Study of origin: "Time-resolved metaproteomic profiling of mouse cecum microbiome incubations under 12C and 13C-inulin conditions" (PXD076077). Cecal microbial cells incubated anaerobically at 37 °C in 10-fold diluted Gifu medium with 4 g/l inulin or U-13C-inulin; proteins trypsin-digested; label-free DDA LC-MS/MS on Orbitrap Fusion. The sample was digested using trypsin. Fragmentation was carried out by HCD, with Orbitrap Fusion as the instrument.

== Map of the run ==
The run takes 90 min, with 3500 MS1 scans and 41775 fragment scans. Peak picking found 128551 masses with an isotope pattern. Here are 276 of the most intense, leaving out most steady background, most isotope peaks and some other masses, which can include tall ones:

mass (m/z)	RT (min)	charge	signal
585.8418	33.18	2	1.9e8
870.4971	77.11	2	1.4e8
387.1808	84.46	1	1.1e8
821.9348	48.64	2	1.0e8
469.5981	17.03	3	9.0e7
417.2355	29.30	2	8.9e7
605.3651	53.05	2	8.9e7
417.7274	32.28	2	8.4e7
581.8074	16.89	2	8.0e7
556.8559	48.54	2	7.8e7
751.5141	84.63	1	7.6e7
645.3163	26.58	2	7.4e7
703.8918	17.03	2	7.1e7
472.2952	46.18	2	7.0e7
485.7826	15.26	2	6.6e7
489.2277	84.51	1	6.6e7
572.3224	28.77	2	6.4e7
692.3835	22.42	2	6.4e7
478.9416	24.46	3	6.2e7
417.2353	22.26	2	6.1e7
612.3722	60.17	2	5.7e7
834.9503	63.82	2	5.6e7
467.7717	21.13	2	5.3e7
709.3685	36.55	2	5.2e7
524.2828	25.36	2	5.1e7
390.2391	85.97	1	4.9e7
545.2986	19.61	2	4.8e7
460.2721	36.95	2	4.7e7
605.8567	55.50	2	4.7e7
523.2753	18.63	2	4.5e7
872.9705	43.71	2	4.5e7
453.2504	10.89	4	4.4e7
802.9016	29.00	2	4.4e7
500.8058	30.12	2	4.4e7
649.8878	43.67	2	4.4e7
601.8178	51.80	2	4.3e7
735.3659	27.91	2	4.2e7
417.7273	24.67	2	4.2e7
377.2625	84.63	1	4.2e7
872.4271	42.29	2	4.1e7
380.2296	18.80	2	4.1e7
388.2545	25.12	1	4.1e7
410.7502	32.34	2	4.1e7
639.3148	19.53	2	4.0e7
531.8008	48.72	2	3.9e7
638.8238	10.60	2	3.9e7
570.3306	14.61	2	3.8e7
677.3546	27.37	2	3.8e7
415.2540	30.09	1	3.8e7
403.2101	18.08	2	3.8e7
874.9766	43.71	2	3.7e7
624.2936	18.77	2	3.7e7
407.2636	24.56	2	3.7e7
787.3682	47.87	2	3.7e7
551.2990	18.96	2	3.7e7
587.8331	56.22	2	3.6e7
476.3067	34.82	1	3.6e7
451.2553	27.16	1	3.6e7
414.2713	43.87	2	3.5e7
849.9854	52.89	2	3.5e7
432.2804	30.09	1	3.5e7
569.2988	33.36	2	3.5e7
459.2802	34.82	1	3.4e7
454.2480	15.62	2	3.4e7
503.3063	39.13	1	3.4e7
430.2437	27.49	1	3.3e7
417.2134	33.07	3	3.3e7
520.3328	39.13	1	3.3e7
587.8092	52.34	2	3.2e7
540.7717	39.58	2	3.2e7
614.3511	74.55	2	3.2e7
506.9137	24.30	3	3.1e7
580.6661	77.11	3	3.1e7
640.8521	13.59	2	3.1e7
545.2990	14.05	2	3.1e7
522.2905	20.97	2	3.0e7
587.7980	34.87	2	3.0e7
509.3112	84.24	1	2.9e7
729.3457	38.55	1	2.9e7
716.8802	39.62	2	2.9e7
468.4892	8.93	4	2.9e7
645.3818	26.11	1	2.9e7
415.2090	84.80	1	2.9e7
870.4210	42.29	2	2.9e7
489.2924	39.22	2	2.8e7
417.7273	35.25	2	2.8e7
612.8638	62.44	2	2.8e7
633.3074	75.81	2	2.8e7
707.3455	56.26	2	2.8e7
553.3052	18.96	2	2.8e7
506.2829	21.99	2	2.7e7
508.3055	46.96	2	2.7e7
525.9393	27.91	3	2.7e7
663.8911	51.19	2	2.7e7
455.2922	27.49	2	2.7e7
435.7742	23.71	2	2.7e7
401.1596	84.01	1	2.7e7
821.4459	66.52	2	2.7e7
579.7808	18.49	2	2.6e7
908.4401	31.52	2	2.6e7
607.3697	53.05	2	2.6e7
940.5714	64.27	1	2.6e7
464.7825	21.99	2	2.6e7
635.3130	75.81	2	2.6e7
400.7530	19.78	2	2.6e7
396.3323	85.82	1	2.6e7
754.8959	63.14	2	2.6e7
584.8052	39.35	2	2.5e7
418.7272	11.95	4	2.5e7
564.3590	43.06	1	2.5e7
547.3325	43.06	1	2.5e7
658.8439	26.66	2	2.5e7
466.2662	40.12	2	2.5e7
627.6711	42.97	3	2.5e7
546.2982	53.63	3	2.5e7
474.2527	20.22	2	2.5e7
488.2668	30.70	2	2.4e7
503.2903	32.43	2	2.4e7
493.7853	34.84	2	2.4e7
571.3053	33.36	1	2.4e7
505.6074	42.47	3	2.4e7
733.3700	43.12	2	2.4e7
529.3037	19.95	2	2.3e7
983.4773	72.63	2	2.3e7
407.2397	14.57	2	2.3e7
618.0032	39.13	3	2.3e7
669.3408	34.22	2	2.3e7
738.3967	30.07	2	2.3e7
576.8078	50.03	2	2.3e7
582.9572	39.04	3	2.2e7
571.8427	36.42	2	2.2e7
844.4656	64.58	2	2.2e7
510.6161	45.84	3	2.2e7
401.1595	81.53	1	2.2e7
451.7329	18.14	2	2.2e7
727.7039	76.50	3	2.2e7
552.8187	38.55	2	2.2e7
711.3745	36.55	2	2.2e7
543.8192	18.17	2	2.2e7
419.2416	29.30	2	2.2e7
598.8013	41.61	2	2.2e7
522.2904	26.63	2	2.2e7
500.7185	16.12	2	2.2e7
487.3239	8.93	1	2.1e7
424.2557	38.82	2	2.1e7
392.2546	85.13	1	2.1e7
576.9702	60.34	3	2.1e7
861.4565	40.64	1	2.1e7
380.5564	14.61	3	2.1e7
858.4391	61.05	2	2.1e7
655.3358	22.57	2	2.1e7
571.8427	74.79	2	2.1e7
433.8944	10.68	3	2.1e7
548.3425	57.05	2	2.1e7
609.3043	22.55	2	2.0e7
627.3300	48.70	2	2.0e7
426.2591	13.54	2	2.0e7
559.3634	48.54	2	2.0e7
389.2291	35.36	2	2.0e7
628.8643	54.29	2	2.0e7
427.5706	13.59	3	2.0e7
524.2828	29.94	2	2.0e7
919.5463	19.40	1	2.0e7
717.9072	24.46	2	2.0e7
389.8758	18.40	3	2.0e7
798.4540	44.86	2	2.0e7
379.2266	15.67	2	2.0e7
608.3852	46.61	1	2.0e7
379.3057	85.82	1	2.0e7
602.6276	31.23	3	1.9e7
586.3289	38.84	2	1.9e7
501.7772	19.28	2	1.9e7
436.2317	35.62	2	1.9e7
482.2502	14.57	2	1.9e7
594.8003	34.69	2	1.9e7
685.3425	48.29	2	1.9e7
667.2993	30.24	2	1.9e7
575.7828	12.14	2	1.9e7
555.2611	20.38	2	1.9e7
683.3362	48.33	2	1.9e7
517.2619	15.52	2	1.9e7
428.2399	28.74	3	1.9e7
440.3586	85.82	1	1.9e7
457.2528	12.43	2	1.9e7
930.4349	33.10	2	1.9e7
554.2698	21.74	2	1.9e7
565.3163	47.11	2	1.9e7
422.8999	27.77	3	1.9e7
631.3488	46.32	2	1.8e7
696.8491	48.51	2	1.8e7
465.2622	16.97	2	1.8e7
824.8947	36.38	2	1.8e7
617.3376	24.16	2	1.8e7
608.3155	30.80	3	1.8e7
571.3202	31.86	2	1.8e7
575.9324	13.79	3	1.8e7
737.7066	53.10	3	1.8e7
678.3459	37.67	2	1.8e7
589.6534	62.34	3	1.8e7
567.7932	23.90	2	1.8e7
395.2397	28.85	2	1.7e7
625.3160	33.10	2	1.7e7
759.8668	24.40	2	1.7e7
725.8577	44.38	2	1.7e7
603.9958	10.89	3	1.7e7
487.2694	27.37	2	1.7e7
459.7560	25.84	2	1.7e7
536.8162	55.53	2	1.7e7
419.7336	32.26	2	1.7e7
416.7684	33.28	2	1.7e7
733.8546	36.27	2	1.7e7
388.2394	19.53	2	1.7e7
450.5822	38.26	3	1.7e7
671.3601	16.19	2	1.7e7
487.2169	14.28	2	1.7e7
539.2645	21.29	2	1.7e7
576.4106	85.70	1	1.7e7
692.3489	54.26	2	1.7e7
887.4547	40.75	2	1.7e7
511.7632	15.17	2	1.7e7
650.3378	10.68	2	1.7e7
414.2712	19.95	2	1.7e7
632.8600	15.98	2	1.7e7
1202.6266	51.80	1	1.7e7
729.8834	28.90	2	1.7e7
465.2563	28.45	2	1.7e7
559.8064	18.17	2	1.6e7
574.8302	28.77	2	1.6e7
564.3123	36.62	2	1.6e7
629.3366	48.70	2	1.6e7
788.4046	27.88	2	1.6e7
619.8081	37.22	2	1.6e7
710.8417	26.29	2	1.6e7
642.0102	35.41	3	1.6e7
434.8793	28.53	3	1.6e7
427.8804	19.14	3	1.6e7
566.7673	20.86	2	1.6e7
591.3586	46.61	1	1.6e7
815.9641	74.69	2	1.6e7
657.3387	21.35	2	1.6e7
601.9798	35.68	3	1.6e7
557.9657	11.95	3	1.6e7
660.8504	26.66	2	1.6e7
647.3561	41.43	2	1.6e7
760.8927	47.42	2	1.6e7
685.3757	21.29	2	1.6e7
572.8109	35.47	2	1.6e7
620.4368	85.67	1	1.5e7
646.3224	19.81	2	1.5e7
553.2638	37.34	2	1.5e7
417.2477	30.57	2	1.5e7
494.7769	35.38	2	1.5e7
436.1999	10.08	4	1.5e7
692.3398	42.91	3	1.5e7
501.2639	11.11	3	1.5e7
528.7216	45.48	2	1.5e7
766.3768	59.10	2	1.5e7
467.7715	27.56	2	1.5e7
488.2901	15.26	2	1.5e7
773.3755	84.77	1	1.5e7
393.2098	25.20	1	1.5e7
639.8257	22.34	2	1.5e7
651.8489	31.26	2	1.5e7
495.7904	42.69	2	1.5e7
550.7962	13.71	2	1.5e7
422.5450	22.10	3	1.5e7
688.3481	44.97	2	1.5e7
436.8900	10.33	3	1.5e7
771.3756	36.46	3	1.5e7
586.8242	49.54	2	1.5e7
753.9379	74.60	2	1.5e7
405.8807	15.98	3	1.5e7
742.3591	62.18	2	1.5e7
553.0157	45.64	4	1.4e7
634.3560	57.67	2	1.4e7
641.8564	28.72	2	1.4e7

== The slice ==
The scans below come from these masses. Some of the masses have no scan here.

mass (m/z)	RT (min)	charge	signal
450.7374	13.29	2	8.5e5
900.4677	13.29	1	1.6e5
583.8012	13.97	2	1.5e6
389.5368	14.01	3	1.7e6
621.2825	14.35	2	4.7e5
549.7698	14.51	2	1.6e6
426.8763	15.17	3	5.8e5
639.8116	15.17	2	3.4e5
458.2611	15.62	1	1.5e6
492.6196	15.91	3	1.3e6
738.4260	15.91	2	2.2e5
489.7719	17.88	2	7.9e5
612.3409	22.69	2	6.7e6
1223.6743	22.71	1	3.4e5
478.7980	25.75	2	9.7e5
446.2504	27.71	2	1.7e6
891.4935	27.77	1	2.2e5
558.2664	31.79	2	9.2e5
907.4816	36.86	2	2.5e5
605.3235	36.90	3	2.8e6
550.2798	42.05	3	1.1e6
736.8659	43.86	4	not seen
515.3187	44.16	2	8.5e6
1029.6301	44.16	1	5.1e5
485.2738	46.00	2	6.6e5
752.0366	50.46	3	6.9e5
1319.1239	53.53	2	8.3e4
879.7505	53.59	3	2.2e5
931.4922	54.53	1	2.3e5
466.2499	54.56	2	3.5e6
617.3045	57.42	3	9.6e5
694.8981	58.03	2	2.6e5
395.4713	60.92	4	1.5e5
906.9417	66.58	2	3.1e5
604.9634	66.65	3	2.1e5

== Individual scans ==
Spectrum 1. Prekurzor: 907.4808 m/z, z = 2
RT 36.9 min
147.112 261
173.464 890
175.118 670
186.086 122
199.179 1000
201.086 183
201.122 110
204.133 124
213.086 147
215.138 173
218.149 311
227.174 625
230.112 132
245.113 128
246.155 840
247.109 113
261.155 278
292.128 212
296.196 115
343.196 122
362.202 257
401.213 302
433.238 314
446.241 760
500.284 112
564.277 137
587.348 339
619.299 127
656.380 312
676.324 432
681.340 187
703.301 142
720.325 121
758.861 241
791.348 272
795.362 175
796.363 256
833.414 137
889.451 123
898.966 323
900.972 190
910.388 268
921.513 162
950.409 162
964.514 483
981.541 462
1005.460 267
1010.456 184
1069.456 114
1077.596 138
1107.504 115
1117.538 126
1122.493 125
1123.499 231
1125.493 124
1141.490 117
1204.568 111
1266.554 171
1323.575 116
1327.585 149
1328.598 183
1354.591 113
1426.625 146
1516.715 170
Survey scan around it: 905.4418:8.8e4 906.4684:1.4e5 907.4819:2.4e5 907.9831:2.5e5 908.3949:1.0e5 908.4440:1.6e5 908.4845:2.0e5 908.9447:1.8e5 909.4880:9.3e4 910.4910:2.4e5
Peaks accounted for:
mz,ion
175.118,y1
401.213,y3
656.380,y5
981.541,y8
720.325,b7
833.414,b8
964.514,y8-NH3
1077.596,y9-NH3
703.301,b7-NH3
898.966,precursor-NH3 2+
Proposed peptide: IGGSNYQIPVEVRPER, 90%

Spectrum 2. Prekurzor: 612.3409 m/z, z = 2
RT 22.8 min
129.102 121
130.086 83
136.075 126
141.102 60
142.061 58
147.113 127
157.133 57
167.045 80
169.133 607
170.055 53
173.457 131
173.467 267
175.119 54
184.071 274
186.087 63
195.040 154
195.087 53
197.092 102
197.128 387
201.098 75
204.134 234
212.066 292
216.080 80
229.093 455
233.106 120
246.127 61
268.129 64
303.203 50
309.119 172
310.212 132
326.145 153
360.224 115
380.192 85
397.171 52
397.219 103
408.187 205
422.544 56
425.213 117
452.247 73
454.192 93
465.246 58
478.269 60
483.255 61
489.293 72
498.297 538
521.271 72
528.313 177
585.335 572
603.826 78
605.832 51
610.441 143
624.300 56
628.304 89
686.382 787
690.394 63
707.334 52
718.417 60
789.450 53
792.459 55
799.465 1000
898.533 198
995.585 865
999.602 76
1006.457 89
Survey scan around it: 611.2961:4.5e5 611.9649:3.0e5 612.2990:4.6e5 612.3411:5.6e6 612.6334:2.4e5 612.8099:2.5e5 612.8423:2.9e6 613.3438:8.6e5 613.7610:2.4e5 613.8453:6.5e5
Peaks accounted for:
mz,ion
147.113,y1
204.134,y2
303.203,y3
360.224,y4
528.313,y6
585.335,y7
686.382,y8
799.465,y9
898.533,y10
995.585,y11
498.297,y11 2+
229.093,b2
326.145,b3
425.213,b4
129.102,y1-H2O
130.086,y1-NH3
489.293,y11-H2O 2+
212.066,b2-NH3
309.119,b3-NH3
408.187,b4-NH3
521.271,b5-NH3
201.098,a2
397.219,a4
603.826,precursor-NH3 2+
169.133,int PV-CO
197.128,int PV
310.212,int PVL
Proposed peptide: NNPVLTGPAGVGK, 99%

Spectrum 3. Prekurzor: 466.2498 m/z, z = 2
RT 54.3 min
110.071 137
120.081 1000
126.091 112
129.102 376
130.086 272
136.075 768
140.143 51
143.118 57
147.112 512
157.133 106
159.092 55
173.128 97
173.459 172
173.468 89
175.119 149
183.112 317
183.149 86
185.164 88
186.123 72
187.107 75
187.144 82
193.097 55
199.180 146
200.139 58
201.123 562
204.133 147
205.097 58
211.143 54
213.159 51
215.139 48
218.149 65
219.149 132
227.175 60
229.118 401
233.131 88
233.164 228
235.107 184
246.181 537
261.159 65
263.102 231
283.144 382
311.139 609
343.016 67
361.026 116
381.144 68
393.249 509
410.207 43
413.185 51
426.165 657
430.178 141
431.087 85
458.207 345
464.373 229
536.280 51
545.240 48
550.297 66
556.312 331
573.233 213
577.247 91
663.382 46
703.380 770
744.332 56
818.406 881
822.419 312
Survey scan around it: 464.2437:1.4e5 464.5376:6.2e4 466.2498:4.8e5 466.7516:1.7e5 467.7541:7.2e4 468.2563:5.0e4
Peaks accounted for:
mz,ion
147.112,y1
246.181,y2
393.249,y3
556.312,y4
703.380,y5
818.406,y6
229.118,b2
129.102,y1-H2O
130.086,y1-NH3
201.123,a2
235.107,int DF-CO
263.102,int DF
283.144,int FY-CO
311.139,int FY
410.207,int YFV
426.165,int DFY
458.207,int FYF
573.233,int DFYF
120.081,F immonium
136.075,Y immonium
Proposed peptide: IDFYFVK, 95%

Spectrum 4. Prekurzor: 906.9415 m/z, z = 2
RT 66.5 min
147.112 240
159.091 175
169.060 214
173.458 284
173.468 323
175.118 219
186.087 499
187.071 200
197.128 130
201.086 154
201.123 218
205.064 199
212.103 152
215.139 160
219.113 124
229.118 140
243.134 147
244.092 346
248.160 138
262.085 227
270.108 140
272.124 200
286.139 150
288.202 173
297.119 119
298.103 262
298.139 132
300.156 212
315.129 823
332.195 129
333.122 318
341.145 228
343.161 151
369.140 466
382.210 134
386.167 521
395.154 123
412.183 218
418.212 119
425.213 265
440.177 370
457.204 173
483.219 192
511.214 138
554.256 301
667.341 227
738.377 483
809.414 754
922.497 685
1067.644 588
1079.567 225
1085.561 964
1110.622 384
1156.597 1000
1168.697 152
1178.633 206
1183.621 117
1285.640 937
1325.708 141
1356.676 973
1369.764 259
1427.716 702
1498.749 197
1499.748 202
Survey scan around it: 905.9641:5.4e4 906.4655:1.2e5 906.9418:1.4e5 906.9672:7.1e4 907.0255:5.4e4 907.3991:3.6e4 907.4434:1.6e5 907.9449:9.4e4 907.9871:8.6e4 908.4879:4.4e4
Peaks accounted for:
mz,ion
175.118,y1
425.213,y3
554.256,y4
667.341,y5
738.377,y6
809.414,y7
922.497,y8
1085.561,y9
1156.597,y10
1285.640,y11
1356.676,y12
1427.716,y13
1498.749,y14
186.087,b2
315.129,b3
386.167,b4
457.204,b5
169.060,b2-NH3
297.119,b3-H2O
298.103,b3-NH3
369.140,b4-NH3
440.177,b5-NH3
511.214,b6-NH3
201.086,int EA
215.139,int LE-CO
243.134,int LE
244.092,int NE
272.124,int EAA
343.161,int EAAA
1499.748,y14 iso1
Proposed peptide: ANEAAAEAYIAALEYSR, 98%

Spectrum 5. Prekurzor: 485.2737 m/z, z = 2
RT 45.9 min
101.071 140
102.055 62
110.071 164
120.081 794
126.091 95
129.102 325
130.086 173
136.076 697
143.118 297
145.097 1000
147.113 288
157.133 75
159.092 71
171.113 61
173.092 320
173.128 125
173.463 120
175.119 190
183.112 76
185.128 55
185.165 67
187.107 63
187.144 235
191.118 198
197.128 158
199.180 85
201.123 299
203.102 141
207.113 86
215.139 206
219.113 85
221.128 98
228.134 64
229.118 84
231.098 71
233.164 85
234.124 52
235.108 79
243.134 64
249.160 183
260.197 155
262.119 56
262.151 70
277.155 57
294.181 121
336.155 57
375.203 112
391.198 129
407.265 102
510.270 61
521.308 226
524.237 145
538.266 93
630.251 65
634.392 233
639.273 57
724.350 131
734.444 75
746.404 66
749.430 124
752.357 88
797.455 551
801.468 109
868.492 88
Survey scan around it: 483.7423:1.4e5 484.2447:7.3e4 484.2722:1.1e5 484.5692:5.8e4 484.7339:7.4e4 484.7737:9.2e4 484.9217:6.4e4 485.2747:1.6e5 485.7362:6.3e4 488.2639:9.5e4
Peaks accounted for:
mz,ion
147.113,y1
260.197,y2
407.265,y3
521.308,y4
634.392,y5
797.455,y6
868.492,y7
173.092,b2
336.155,b3
129.102,y1-H2O
130.086,y1-NH3
145.097,a2
207.113,int AY-CO
228.134,int IN
234.124,int NF-CO
235.108,int AY
249.160,int YI-CO
262.119,int NF
277.155,int YI
375.203,int INF
391.198,int YIN
538.266,int YINF
120.081,F immonium
136.076,Y immonium
Proposed peptide: TAYINFLK, 99%

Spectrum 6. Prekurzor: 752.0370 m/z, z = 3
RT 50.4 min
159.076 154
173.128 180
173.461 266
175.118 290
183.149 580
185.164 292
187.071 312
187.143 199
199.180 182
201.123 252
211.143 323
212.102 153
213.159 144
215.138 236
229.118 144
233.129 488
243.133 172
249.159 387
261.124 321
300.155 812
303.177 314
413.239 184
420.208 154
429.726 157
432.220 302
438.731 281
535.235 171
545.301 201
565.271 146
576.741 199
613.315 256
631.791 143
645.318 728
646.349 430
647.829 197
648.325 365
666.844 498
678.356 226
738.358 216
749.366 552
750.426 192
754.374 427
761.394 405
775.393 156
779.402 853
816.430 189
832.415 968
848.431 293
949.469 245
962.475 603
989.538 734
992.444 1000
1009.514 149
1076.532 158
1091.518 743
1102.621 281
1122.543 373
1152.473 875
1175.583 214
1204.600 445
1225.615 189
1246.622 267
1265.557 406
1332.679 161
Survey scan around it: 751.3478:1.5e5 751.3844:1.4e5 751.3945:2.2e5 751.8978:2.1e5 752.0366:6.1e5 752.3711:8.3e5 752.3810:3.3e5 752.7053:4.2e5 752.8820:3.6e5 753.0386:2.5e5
Peaks accounted for:
mz,ion
175.118,y1
303.177,y2
432.220,y3
545.301,y4
775.393,y6
832.415,y7
992.444,y8
1152.473,y9
576.741,y9 2+
1265.557,y10
565.271,b5
678.356,b6
779.402,b7
438.731,b8 2+
989.538,b9
1102.621,b10
761.394,b7-H2O
429.726,b8-H2O 2+
Proposed peptide: ALEHNLTPILC(cam)C(cam)GE(me)SLEQR, 30%; or ALEHNLTPILC(cam)C(cam)GESLE(me)QR, 10%; or other, 60%

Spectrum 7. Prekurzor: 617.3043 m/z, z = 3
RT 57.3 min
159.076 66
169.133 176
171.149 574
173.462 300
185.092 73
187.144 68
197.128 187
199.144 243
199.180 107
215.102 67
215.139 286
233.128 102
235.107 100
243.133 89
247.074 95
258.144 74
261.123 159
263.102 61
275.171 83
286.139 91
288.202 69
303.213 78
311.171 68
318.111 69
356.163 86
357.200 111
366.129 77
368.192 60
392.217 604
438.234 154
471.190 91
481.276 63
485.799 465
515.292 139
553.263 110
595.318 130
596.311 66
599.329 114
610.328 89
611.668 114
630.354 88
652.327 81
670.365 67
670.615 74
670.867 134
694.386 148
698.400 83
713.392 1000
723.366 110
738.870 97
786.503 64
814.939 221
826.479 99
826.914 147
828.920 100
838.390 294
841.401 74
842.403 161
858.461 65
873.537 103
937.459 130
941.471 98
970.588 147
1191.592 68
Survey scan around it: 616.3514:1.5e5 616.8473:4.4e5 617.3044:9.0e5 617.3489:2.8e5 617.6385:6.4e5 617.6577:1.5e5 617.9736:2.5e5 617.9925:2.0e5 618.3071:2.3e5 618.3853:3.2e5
Peaks accounted for:
mz,ion
303.213,y2
515.292,y4
713.392,y6
357.200,y6 2+
826.479,y7
1191.592,y10
738.870,y13 2+
243.133,b2
356.163,b3-H2O
471.190,b4-H2O
215.139,a2
286.139,int DAV
318.111,int MDA
366.129,int DSY
Proposed peptide: ELMDAVDSYIPTPDRK, 90%

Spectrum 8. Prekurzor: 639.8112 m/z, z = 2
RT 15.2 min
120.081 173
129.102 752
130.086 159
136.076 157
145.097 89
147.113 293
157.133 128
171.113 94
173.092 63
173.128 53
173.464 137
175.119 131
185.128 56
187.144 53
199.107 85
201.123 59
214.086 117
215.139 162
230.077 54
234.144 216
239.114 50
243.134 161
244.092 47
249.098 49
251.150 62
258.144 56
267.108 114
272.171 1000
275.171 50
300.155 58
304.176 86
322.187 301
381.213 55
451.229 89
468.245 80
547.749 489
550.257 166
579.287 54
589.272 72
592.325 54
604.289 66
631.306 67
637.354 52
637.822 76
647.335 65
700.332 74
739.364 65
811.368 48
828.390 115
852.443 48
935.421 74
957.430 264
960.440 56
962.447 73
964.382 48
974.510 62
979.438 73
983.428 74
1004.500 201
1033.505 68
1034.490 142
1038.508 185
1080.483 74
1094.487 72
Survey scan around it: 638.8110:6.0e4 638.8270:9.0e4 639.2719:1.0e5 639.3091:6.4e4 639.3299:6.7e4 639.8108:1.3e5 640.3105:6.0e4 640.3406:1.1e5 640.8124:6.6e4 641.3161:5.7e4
Peaks accounted for:
mz,ion
147.113,y1
234.144,y2
381.213,y3
468.245,y4
700.332,y6
828.390,y7
957.430,y8
1094.487,y9
547.749,y9 2+
604.289,y10 2+
185.128,b2
322.187,b3
451.229,b4
579.287,b5
811.368,b7
129.102,y1-H2O
130.086,y1-NH3
304.176,b3-H2O
157.133,a2
120.081,F immonium
Proposed peptide: ALHEQTMSFSK, 99%

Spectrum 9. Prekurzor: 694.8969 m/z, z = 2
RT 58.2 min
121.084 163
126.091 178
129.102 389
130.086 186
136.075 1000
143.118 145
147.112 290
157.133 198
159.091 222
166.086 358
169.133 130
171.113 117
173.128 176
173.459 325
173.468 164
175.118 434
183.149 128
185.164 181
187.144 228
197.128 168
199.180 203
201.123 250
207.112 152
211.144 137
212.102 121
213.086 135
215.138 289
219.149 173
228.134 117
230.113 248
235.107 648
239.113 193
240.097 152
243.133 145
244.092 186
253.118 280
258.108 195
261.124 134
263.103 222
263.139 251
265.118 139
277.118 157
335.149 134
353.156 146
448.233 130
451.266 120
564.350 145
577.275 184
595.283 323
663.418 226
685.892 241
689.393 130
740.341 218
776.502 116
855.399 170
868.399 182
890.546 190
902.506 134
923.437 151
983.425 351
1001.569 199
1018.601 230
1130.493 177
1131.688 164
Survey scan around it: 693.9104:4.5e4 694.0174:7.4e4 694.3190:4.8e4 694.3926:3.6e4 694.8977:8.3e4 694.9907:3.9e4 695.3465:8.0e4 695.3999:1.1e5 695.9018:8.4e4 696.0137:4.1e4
Peaks accounted for:
mz,ion
175.118,y1
451.266,y3
564.350,y4
663.418,y5
776.502,y6
890.546,y7
1018.601,y8
1131.688,y9
258.108,b2
1001.569,y8-NH3
240.097,b2-H2O
595.283,b5-H2O
230.113,a2
685.892,precursor-H2O 2+
136.075,Y immonium
Proposed peptide: QEIQNLVILYR, 99%

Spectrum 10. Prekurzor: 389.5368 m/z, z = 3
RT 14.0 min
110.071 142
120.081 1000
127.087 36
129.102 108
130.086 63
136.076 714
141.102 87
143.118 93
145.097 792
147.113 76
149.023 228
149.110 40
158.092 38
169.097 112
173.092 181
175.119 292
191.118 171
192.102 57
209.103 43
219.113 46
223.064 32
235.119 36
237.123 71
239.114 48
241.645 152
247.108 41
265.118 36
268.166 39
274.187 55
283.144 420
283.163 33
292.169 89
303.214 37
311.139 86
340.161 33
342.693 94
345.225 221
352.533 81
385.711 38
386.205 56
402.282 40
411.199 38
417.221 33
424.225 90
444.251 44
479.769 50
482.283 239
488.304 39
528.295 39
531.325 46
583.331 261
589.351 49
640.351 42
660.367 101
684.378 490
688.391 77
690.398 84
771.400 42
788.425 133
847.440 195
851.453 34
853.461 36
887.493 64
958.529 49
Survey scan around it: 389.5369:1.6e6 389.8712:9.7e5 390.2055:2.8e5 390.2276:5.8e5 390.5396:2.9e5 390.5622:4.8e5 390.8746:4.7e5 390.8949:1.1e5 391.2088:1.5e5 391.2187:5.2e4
Peaks accounted for:
mz,ion
175.119,y1
274.187,y2
345.225,y3
482.283,y4
241.645,y4 2+
583.331,y5
292.169,y5 2+
684.378,y6
342.693,y6 2+
847.440,y7
424.225,y7 2+
173.092,b2
158.092,y1-NH3
283.163,y5-H2O 2+
145.097,a2
191.118,int AF-CO
209.103,int HA
219.113,int AF
237.123,int YT-CO
239.114,int TH
247.108,int YT-H2O
265.118,int YT
283.144,int FY-CO
311.139,int FY
340.161,int TTH
411.199,int TTHA
110.071,H immonium
120.081,F immonium
136.076,Y immonium
Proposed peptide: TAFYTTHAVR, 99%

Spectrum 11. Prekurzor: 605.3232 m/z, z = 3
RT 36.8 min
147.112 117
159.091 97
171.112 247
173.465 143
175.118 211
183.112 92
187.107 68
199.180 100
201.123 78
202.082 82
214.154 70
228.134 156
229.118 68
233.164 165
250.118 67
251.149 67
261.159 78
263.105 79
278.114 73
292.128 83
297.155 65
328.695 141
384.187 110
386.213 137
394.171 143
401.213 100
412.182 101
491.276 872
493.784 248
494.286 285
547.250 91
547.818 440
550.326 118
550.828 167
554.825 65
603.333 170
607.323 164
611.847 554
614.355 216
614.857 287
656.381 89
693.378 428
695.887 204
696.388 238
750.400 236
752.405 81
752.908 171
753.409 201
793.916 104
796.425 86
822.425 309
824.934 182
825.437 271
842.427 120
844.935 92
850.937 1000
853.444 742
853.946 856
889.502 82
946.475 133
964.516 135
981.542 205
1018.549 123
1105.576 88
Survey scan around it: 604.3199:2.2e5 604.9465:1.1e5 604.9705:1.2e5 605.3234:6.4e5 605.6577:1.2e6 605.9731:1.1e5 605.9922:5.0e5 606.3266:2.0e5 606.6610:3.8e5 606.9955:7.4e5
The same neutral mass as scan 1, at another charge and at about the same time. Shared peaks include scan 1's y1, y3, y5 and y8.
Peaks accounted for:
mz,ion
175.118,y1
401.213,y3
656.381,y5
328.695,y5 2+
981.542,y8
491.276,y8 2+
547.818,y9 2+
611.847,y10 2+
693.378,y11 2+
750.400,y12 2+
793.916,y13 2+
822.425,y14 2+
850.937,y15 2+
171.112,b2
228.134,b3
384.187,y3-NH3
964.516,y8-NH3
603.333,y10-NH3 2+
842.427,y15-NH3 2+
297.155,b4-H2O
412.182,b5-NH3
201.123,int VE-CO
202.082,int SN
229.118,int VE
250.118,int NY-CO
278.114,int NY
292.128,int YQ
Proposed peptide: IGGSNYQIPVEVRPER, 99%

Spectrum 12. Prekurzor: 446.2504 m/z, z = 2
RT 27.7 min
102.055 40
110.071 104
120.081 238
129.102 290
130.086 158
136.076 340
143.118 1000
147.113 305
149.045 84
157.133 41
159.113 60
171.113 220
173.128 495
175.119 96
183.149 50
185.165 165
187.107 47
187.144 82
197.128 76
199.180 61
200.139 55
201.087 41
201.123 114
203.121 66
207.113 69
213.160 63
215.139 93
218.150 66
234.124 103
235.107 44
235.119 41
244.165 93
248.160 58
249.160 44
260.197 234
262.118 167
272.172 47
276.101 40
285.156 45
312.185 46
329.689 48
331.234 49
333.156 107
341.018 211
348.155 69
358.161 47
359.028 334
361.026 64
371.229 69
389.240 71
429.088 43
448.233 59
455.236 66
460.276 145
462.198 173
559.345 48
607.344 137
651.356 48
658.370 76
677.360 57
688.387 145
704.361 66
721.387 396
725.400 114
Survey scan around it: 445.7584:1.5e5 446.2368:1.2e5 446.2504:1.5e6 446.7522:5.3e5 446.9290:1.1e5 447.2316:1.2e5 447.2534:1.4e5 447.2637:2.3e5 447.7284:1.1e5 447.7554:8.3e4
Peaks accounted for:
mz,ion
147.113,y1
260.197,y2
389.240,y3
460.276,y4
607.344,y5
721.387,y6
171.113,b2
285.156,b3
129.102,y1-H2O
130.086,y1-NH3
371.229,y3-H2O
704.361,y6-NH3
143.118,a2
333.156,int NFA
348.155,int FAE
462.198,int NFAE
102.055,E immonium
120.081,F immonium
Proposed peptide: AVNFAEIK, 95%

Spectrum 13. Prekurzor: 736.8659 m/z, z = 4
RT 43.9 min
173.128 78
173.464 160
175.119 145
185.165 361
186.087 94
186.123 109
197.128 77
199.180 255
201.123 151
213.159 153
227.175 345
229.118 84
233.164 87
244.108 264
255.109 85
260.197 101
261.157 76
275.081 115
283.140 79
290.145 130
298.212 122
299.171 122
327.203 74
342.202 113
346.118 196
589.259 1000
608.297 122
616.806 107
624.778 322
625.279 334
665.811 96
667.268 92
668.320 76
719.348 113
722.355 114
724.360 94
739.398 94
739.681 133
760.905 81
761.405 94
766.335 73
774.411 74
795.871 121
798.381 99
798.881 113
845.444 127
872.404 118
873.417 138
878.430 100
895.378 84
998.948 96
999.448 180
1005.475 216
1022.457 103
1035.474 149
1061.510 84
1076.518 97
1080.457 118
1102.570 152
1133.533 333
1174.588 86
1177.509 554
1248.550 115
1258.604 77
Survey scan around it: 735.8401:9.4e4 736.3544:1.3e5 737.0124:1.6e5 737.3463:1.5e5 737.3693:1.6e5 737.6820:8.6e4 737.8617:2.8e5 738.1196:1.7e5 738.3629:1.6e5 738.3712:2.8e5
Peaks accounted for:
mz,ion
175.119,y1
608.297,y10 2+
665.811,y11 2+
722.355,y12 2+
795.871,y13 2+
275.081,b2
346.118,b3
Proposed peptide: C(cam)NALGKPVITATQM(ox)LDSMQENPRPTR, 90%

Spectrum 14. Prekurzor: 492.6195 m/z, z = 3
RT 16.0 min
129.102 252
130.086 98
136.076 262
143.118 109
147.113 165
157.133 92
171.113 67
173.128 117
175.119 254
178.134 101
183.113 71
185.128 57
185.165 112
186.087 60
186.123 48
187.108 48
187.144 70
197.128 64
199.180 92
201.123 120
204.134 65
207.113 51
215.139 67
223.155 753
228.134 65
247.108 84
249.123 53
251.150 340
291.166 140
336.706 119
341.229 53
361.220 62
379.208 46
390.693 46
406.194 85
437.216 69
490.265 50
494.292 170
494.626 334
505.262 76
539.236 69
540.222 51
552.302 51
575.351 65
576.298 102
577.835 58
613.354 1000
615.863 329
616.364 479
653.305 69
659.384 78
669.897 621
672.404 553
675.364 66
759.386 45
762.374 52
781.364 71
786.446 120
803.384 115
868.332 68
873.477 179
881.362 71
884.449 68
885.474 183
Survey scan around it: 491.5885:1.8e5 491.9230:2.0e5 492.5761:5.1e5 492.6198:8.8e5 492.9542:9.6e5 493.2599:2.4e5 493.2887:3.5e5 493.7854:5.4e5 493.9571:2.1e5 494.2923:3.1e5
Peaks accounted for:
mz,ion
175.119,y1
659.384,y7
885.474,y9
577.835,y11 2+
613.354,y12 2+
669.897,y13 2+
251.150,b2
552.302,b11 2+
223.155,a2
228.134,int AGV
341.229,int ALR
Proposed peptide: HIALRPEGTAGVVR, 99%
Probably mixed in: QYQHIQVAVDGSK [z=3] - y1 147.113, y3 291.166, y4 406.194, y5 505.262, y6 576.298, y7 675.364

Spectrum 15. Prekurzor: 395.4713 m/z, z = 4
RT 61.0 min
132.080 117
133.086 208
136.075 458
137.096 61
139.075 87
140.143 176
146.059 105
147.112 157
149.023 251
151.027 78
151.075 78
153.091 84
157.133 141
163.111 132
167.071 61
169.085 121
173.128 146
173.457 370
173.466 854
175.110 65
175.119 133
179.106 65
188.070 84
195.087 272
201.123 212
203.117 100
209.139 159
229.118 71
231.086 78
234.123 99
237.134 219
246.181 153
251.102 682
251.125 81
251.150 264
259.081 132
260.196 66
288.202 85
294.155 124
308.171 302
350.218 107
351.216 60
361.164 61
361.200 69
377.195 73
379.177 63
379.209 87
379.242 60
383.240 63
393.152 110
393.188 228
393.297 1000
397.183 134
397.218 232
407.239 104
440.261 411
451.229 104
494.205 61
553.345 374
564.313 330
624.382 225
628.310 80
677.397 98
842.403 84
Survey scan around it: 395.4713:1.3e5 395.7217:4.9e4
Peaks accounted for:
mz,ion
147.112,y1
246.181,y2
383.240,y3
440.261,y4
553.345,y5
624.382,y6
628.310,b5
842.403,b7
251.102,a2
294.155,int GHV
308.171,int IGH
350.218,int IHV
379.209,int AIGH
407.239,int IGHV
451.229,int HVVD
136.075,Y immonium
Proposed peptide: DYIHVVDLAIGHVK, 75%; or DYIHVVDLALGHVK, 20%

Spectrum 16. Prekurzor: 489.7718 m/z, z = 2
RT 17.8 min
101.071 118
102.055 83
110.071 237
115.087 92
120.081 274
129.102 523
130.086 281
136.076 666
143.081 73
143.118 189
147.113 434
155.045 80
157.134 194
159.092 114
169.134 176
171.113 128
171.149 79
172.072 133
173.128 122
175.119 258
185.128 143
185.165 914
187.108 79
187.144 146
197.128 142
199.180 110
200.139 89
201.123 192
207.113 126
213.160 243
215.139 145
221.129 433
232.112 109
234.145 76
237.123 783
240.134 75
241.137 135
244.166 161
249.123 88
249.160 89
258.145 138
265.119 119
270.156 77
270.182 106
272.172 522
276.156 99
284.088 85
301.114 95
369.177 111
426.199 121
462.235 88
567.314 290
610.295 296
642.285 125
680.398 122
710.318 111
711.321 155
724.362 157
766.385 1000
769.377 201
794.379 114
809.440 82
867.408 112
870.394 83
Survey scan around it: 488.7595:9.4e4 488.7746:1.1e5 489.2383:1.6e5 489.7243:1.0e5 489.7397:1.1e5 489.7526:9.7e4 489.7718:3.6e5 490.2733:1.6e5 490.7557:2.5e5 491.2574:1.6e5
Peaks accounted for:
mz,ion
175.119,y1
610.295,y5
766.385,y7
213.160,b2
270.182,b3
567.314,b6-NH3
185.165,a2
101.071,Q immonium
136.076,Y immonium
Proposed peptide: VIGVSQYGR, 95%

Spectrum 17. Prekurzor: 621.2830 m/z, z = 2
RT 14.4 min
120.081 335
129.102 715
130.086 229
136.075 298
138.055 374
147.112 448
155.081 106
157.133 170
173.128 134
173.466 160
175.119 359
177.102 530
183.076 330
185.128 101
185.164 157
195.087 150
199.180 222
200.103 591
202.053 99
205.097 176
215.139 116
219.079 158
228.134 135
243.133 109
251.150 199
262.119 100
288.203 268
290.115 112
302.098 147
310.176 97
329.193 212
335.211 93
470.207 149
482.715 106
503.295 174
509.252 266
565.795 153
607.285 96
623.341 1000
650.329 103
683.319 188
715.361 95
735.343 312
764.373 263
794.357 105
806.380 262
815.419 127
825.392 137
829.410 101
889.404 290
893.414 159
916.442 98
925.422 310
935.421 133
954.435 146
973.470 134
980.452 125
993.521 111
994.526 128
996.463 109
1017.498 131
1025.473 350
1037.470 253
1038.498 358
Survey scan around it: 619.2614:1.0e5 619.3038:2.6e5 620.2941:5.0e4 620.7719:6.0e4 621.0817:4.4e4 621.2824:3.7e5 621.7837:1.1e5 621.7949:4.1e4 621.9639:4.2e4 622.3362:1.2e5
Peaks accounted for:
mz,ion
175.119,y1
288.203,y2
503.295,y4
650.329,y5
764.373,y6
893.414,y7
980.452,y8
1037.470,y9
205.097,b2
262.119,b3
829.410,y7-CH4SO
916.442,y8-CH4SO
973.470,y9-CH4SO
177.102,a2
120.081,F immonium
Proposed peptide: GFGSENM(ox)SQIR, 99%

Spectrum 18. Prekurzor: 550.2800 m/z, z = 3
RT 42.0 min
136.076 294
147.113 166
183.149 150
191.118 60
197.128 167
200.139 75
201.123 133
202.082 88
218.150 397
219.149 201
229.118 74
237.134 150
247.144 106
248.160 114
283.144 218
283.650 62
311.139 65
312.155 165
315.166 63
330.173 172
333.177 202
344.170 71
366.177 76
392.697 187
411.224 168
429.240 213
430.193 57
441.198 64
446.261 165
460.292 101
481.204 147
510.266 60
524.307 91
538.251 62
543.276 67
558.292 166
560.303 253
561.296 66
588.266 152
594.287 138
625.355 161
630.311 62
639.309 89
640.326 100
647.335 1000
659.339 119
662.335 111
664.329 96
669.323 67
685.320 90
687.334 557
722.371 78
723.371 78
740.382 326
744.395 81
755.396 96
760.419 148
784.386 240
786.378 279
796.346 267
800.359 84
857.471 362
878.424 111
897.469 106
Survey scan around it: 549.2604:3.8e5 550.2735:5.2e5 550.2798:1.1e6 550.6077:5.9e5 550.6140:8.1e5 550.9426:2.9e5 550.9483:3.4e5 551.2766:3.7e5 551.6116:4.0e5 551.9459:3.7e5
Peaks accounted for:
mz,ion
147.113,y1
248.160,y2
411.224,y3
524.307,y4
625.355,y5
740.382,y6
237.134,b2
366.177,b3
481.204,b4
594.287,b5
796.346,b7
722.371,y6-H2O
136.076,Y immonium
Proposed peptide: VHEDISDIDTLYTK, 90%

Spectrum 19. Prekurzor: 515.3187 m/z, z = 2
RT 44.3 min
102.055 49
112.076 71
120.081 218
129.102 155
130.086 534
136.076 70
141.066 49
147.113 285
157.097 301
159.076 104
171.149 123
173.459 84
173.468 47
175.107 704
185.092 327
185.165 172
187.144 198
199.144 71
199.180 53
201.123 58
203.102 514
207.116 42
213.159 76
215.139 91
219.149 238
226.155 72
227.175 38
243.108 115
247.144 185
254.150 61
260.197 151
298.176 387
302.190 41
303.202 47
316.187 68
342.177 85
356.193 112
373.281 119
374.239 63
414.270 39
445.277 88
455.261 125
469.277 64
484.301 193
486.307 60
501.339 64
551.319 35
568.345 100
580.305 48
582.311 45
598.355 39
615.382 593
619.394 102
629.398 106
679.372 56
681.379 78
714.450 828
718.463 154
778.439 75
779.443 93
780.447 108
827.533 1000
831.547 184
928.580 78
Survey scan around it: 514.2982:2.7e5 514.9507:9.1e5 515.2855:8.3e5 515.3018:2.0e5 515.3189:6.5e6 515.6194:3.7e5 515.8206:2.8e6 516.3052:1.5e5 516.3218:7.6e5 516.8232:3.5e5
Peaks accounted for:
mz,ion
147.113,y1
260.197,y2
373.281,y3
501.339,y4
615.382,y5
714.450,y6
827.533,y7
414.270,y7 2+
928.580,y8
203.102,b2
316.187,b3
129.102,y1-H2O
130.086,y1-NH3
598.355,y5-NH3
185.092,b2-H2O
298.176,b3-H2O
175.107,a2
185.165,int LV-CO
187.144,int TL-CO
199.180,int LL-CO
213.159,int LV
215.139,int TL
227.175,int LL
243.108,int NQ
342.177,int VNQ
356.193,int NQL
455.261,int LVNQ
469.277,int NQLL
Proposed peptide: TTLVNQLLK, 99%

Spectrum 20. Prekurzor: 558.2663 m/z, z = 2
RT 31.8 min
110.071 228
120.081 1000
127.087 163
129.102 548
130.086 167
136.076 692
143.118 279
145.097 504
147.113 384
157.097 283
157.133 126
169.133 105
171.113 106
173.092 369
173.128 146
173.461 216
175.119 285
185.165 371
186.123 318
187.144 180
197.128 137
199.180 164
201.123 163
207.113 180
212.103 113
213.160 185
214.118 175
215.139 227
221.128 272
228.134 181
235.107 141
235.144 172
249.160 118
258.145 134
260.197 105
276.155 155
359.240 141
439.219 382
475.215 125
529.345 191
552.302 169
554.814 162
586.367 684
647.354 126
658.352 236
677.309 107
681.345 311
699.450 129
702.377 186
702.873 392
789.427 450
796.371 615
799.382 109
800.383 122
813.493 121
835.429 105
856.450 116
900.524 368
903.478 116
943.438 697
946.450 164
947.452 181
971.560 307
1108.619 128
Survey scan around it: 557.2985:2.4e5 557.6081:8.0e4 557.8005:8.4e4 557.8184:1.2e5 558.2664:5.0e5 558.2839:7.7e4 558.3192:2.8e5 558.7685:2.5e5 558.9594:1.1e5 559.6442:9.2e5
Peaks accounted for:
mz,ion
147.113,y1
276.155,y2
439.219,y3
552.302,y4
681.345,y5
796.371,y6
943.438,y7
173.092,b2
677.309,b6
129.102,y1-H2O
130.086,y1-NH3
258.145,y2-H2O
145.097,a2
120.081,F immonium
136.076,Y immonium
Proposed peptide: ATFDEIYEK, 99%

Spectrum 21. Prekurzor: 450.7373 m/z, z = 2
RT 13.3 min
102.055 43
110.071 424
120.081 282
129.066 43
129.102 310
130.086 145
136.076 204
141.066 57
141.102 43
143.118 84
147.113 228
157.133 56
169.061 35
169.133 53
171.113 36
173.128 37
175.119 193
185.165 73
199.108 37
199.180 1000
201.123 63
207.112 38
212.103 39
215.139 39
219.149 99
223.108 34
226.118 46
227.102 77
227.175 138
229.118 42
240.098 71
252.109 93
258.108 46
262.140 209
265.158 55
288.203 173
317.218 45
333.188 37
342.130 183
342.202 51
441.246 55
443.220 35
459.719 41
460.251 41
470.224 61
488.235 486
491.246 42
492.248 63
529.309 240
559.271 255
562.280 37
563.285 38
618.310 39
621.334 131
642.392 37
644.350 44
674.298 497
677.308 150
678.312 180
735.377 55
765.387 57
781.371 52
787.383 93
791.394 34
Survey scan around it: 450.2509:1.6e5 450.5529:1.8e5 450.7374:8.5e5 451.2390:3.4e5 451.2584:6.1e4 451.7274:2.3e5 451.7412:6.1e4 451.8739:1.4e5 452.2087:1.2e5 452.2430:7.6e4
Peaks accounted for:
mz,ion
147.113,y1
262.140,y2
488.235,y4
559.271,y5
674.298,y6
787.383,y7
227.175,b2
342.202,b3
129.102,y1-H2O
130.086,y1-NH3
470.224,y4-H2O
199.180,a2
199.108,int PE-CO
201.123,int ID-CO
227.102,int PE
229.118,int ID
342.130,int PED
102.055,E immonium
Proposed peptide: LIDAPEDK, 99%

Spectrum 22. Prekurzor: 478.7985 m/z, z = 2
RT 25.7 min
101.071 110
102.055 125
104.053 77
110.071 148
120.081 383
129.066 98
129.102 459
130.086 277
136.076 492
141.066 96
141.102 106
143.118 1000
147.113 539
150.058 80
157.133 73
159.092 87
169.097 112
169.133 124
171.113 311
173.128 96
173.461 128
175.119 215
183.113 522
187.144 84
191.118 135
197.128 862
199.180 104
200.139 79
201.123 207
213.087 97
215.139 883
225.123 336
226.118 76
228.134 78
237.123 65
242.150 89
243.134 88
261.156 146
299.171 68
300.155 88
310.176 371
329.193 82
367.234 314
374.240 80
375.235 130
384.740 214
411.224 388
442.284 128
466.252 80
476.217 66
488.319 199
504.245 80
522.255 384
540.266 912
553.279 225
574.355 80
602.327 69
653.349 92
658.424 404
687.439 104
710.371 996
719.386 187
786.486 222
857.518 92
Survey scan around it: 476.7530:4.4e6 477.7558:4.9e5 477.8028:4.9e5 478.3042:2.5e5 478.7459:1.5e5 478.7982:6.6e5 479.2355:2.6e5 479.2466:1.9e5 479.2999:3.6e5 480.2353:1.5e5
Peaks accounted for:
mz,ion
175.119,y1
375.235,y3
488.319,y4
658.424,y6
786.486,y7
857.518,y8
171.113,b2
299.171,b3
384.740,y7-H2O 2+
143.118,a2
101.071,Q immonium
Proposed peptide: VAQGILTVR, 99%

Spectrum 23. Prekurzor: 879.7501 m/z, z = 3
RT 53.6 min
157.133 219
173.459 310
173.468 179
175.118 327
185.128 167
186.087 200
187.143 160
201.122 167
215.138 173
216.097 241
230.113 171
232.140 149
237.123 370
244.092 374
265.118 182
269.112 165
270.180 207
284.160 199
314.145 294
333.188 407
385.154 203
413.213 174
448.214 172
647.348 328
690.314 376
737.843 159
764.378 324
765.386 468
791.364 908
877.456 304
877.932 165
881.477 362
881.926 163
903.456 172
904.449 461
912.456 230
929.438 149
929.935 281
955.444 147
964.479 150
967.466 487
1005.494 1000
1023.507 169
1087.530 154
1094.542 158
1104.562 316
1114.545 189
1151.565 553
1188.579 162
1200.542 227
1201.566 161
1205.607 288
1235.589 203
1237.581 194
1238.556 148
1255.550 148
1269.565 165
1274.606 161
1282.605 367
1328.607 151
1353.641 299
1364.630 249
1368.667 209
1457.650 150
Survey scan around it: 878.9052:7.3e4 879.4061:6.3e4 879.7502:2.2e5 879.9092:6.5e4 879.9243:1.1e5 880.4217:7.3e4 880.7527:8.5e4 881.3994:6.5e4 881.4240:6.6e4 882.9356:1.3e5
Peaks accounted for:
mz,ion
175.118,y1
232.140,y2
333.188,y3
448.214,y4
690.314,y6
791.364,y7
904.449,y8
1005.494,y9
1104.562,y10
1205.607,y11
1368.667,y12
186.087,b2
314.145,b3
413.213,b4
955.444,b9
1269.565,b13
216.097,y4-NH3 2+
1087.530,y10-NH3
1188.579,y11-NH3
244.092,int ADG
Proposed peptide: GQQVNEDALADGAYTVTLTNQDTGR, 99%

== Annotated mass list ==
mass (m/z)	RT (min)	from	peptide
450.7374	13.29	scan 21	LIDAPEDK
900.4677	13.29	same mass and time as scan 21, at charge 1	LIDAPEDK
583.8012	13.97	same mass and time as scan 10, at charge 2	TAFYTTHAVR
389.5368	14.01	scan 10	TAFYTTHAVR
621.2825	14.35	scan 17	GFGSENM(ox)SQIR
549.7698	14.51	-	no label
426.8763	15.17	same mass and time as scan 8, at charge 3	ALHEQTMSFSK
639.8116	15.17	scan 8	ALHEQTMSFSK
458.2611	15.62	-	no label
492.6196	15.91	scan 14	HIALRPEGTAGVVR
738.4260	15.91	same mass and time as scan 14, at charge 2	HIALRPEGTAGVVR
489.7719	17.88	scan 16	VIGVSQYGR
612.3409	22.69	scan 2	NNPVLTGPAGVGK
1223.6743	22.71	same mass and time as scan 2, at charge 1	NNPVLTGPAGVGK
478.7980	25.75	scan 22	VAQGILTVR
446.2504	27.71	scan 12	AVNFAEIK
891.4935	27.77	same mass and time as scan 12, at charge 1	AVNFAEIK
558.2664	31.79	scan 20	ATFDEIYEK
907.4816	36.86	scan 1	IGGSNYQIPVEVRPER
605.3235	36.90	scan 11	IGGSNYQIPVEVRPER
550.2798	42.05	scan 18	VHEDISDIDTLYTK
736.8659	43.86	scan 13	C(cam)NALGKPVITATQM(ox)LDSMQENPRPTR
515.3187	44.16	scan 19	TTLVNQLLK
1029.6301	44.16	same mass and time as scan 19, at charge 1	TTLVNQLLK
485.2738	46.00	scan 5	TAYINFLK
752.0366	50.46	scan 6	ALEHNLTPILC(cam)C(cam)GE(me)SLEQR (only a guess)
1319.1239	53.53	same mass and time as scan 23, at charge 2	GQQVNEDALADGAYTVTLTNQDTGR
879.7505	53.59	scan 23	GQQVNEDALADGAYTVTLTNQDTGR
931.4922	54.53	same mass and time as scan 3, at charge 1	IDFYFVK
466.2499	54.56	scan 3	IDFYFVK
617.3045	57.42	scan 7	ELMDAVDSYIPTPDRK
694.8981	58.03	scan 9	QEIQNLVILYR
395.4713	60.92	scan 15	DYIHVVDLAIGHVK (I or L uncertain)
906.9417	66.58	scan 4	ANEAAAEAYIAALEYSR
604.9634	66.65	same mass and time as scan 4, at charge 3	ANEAAAEAYIAALEYSR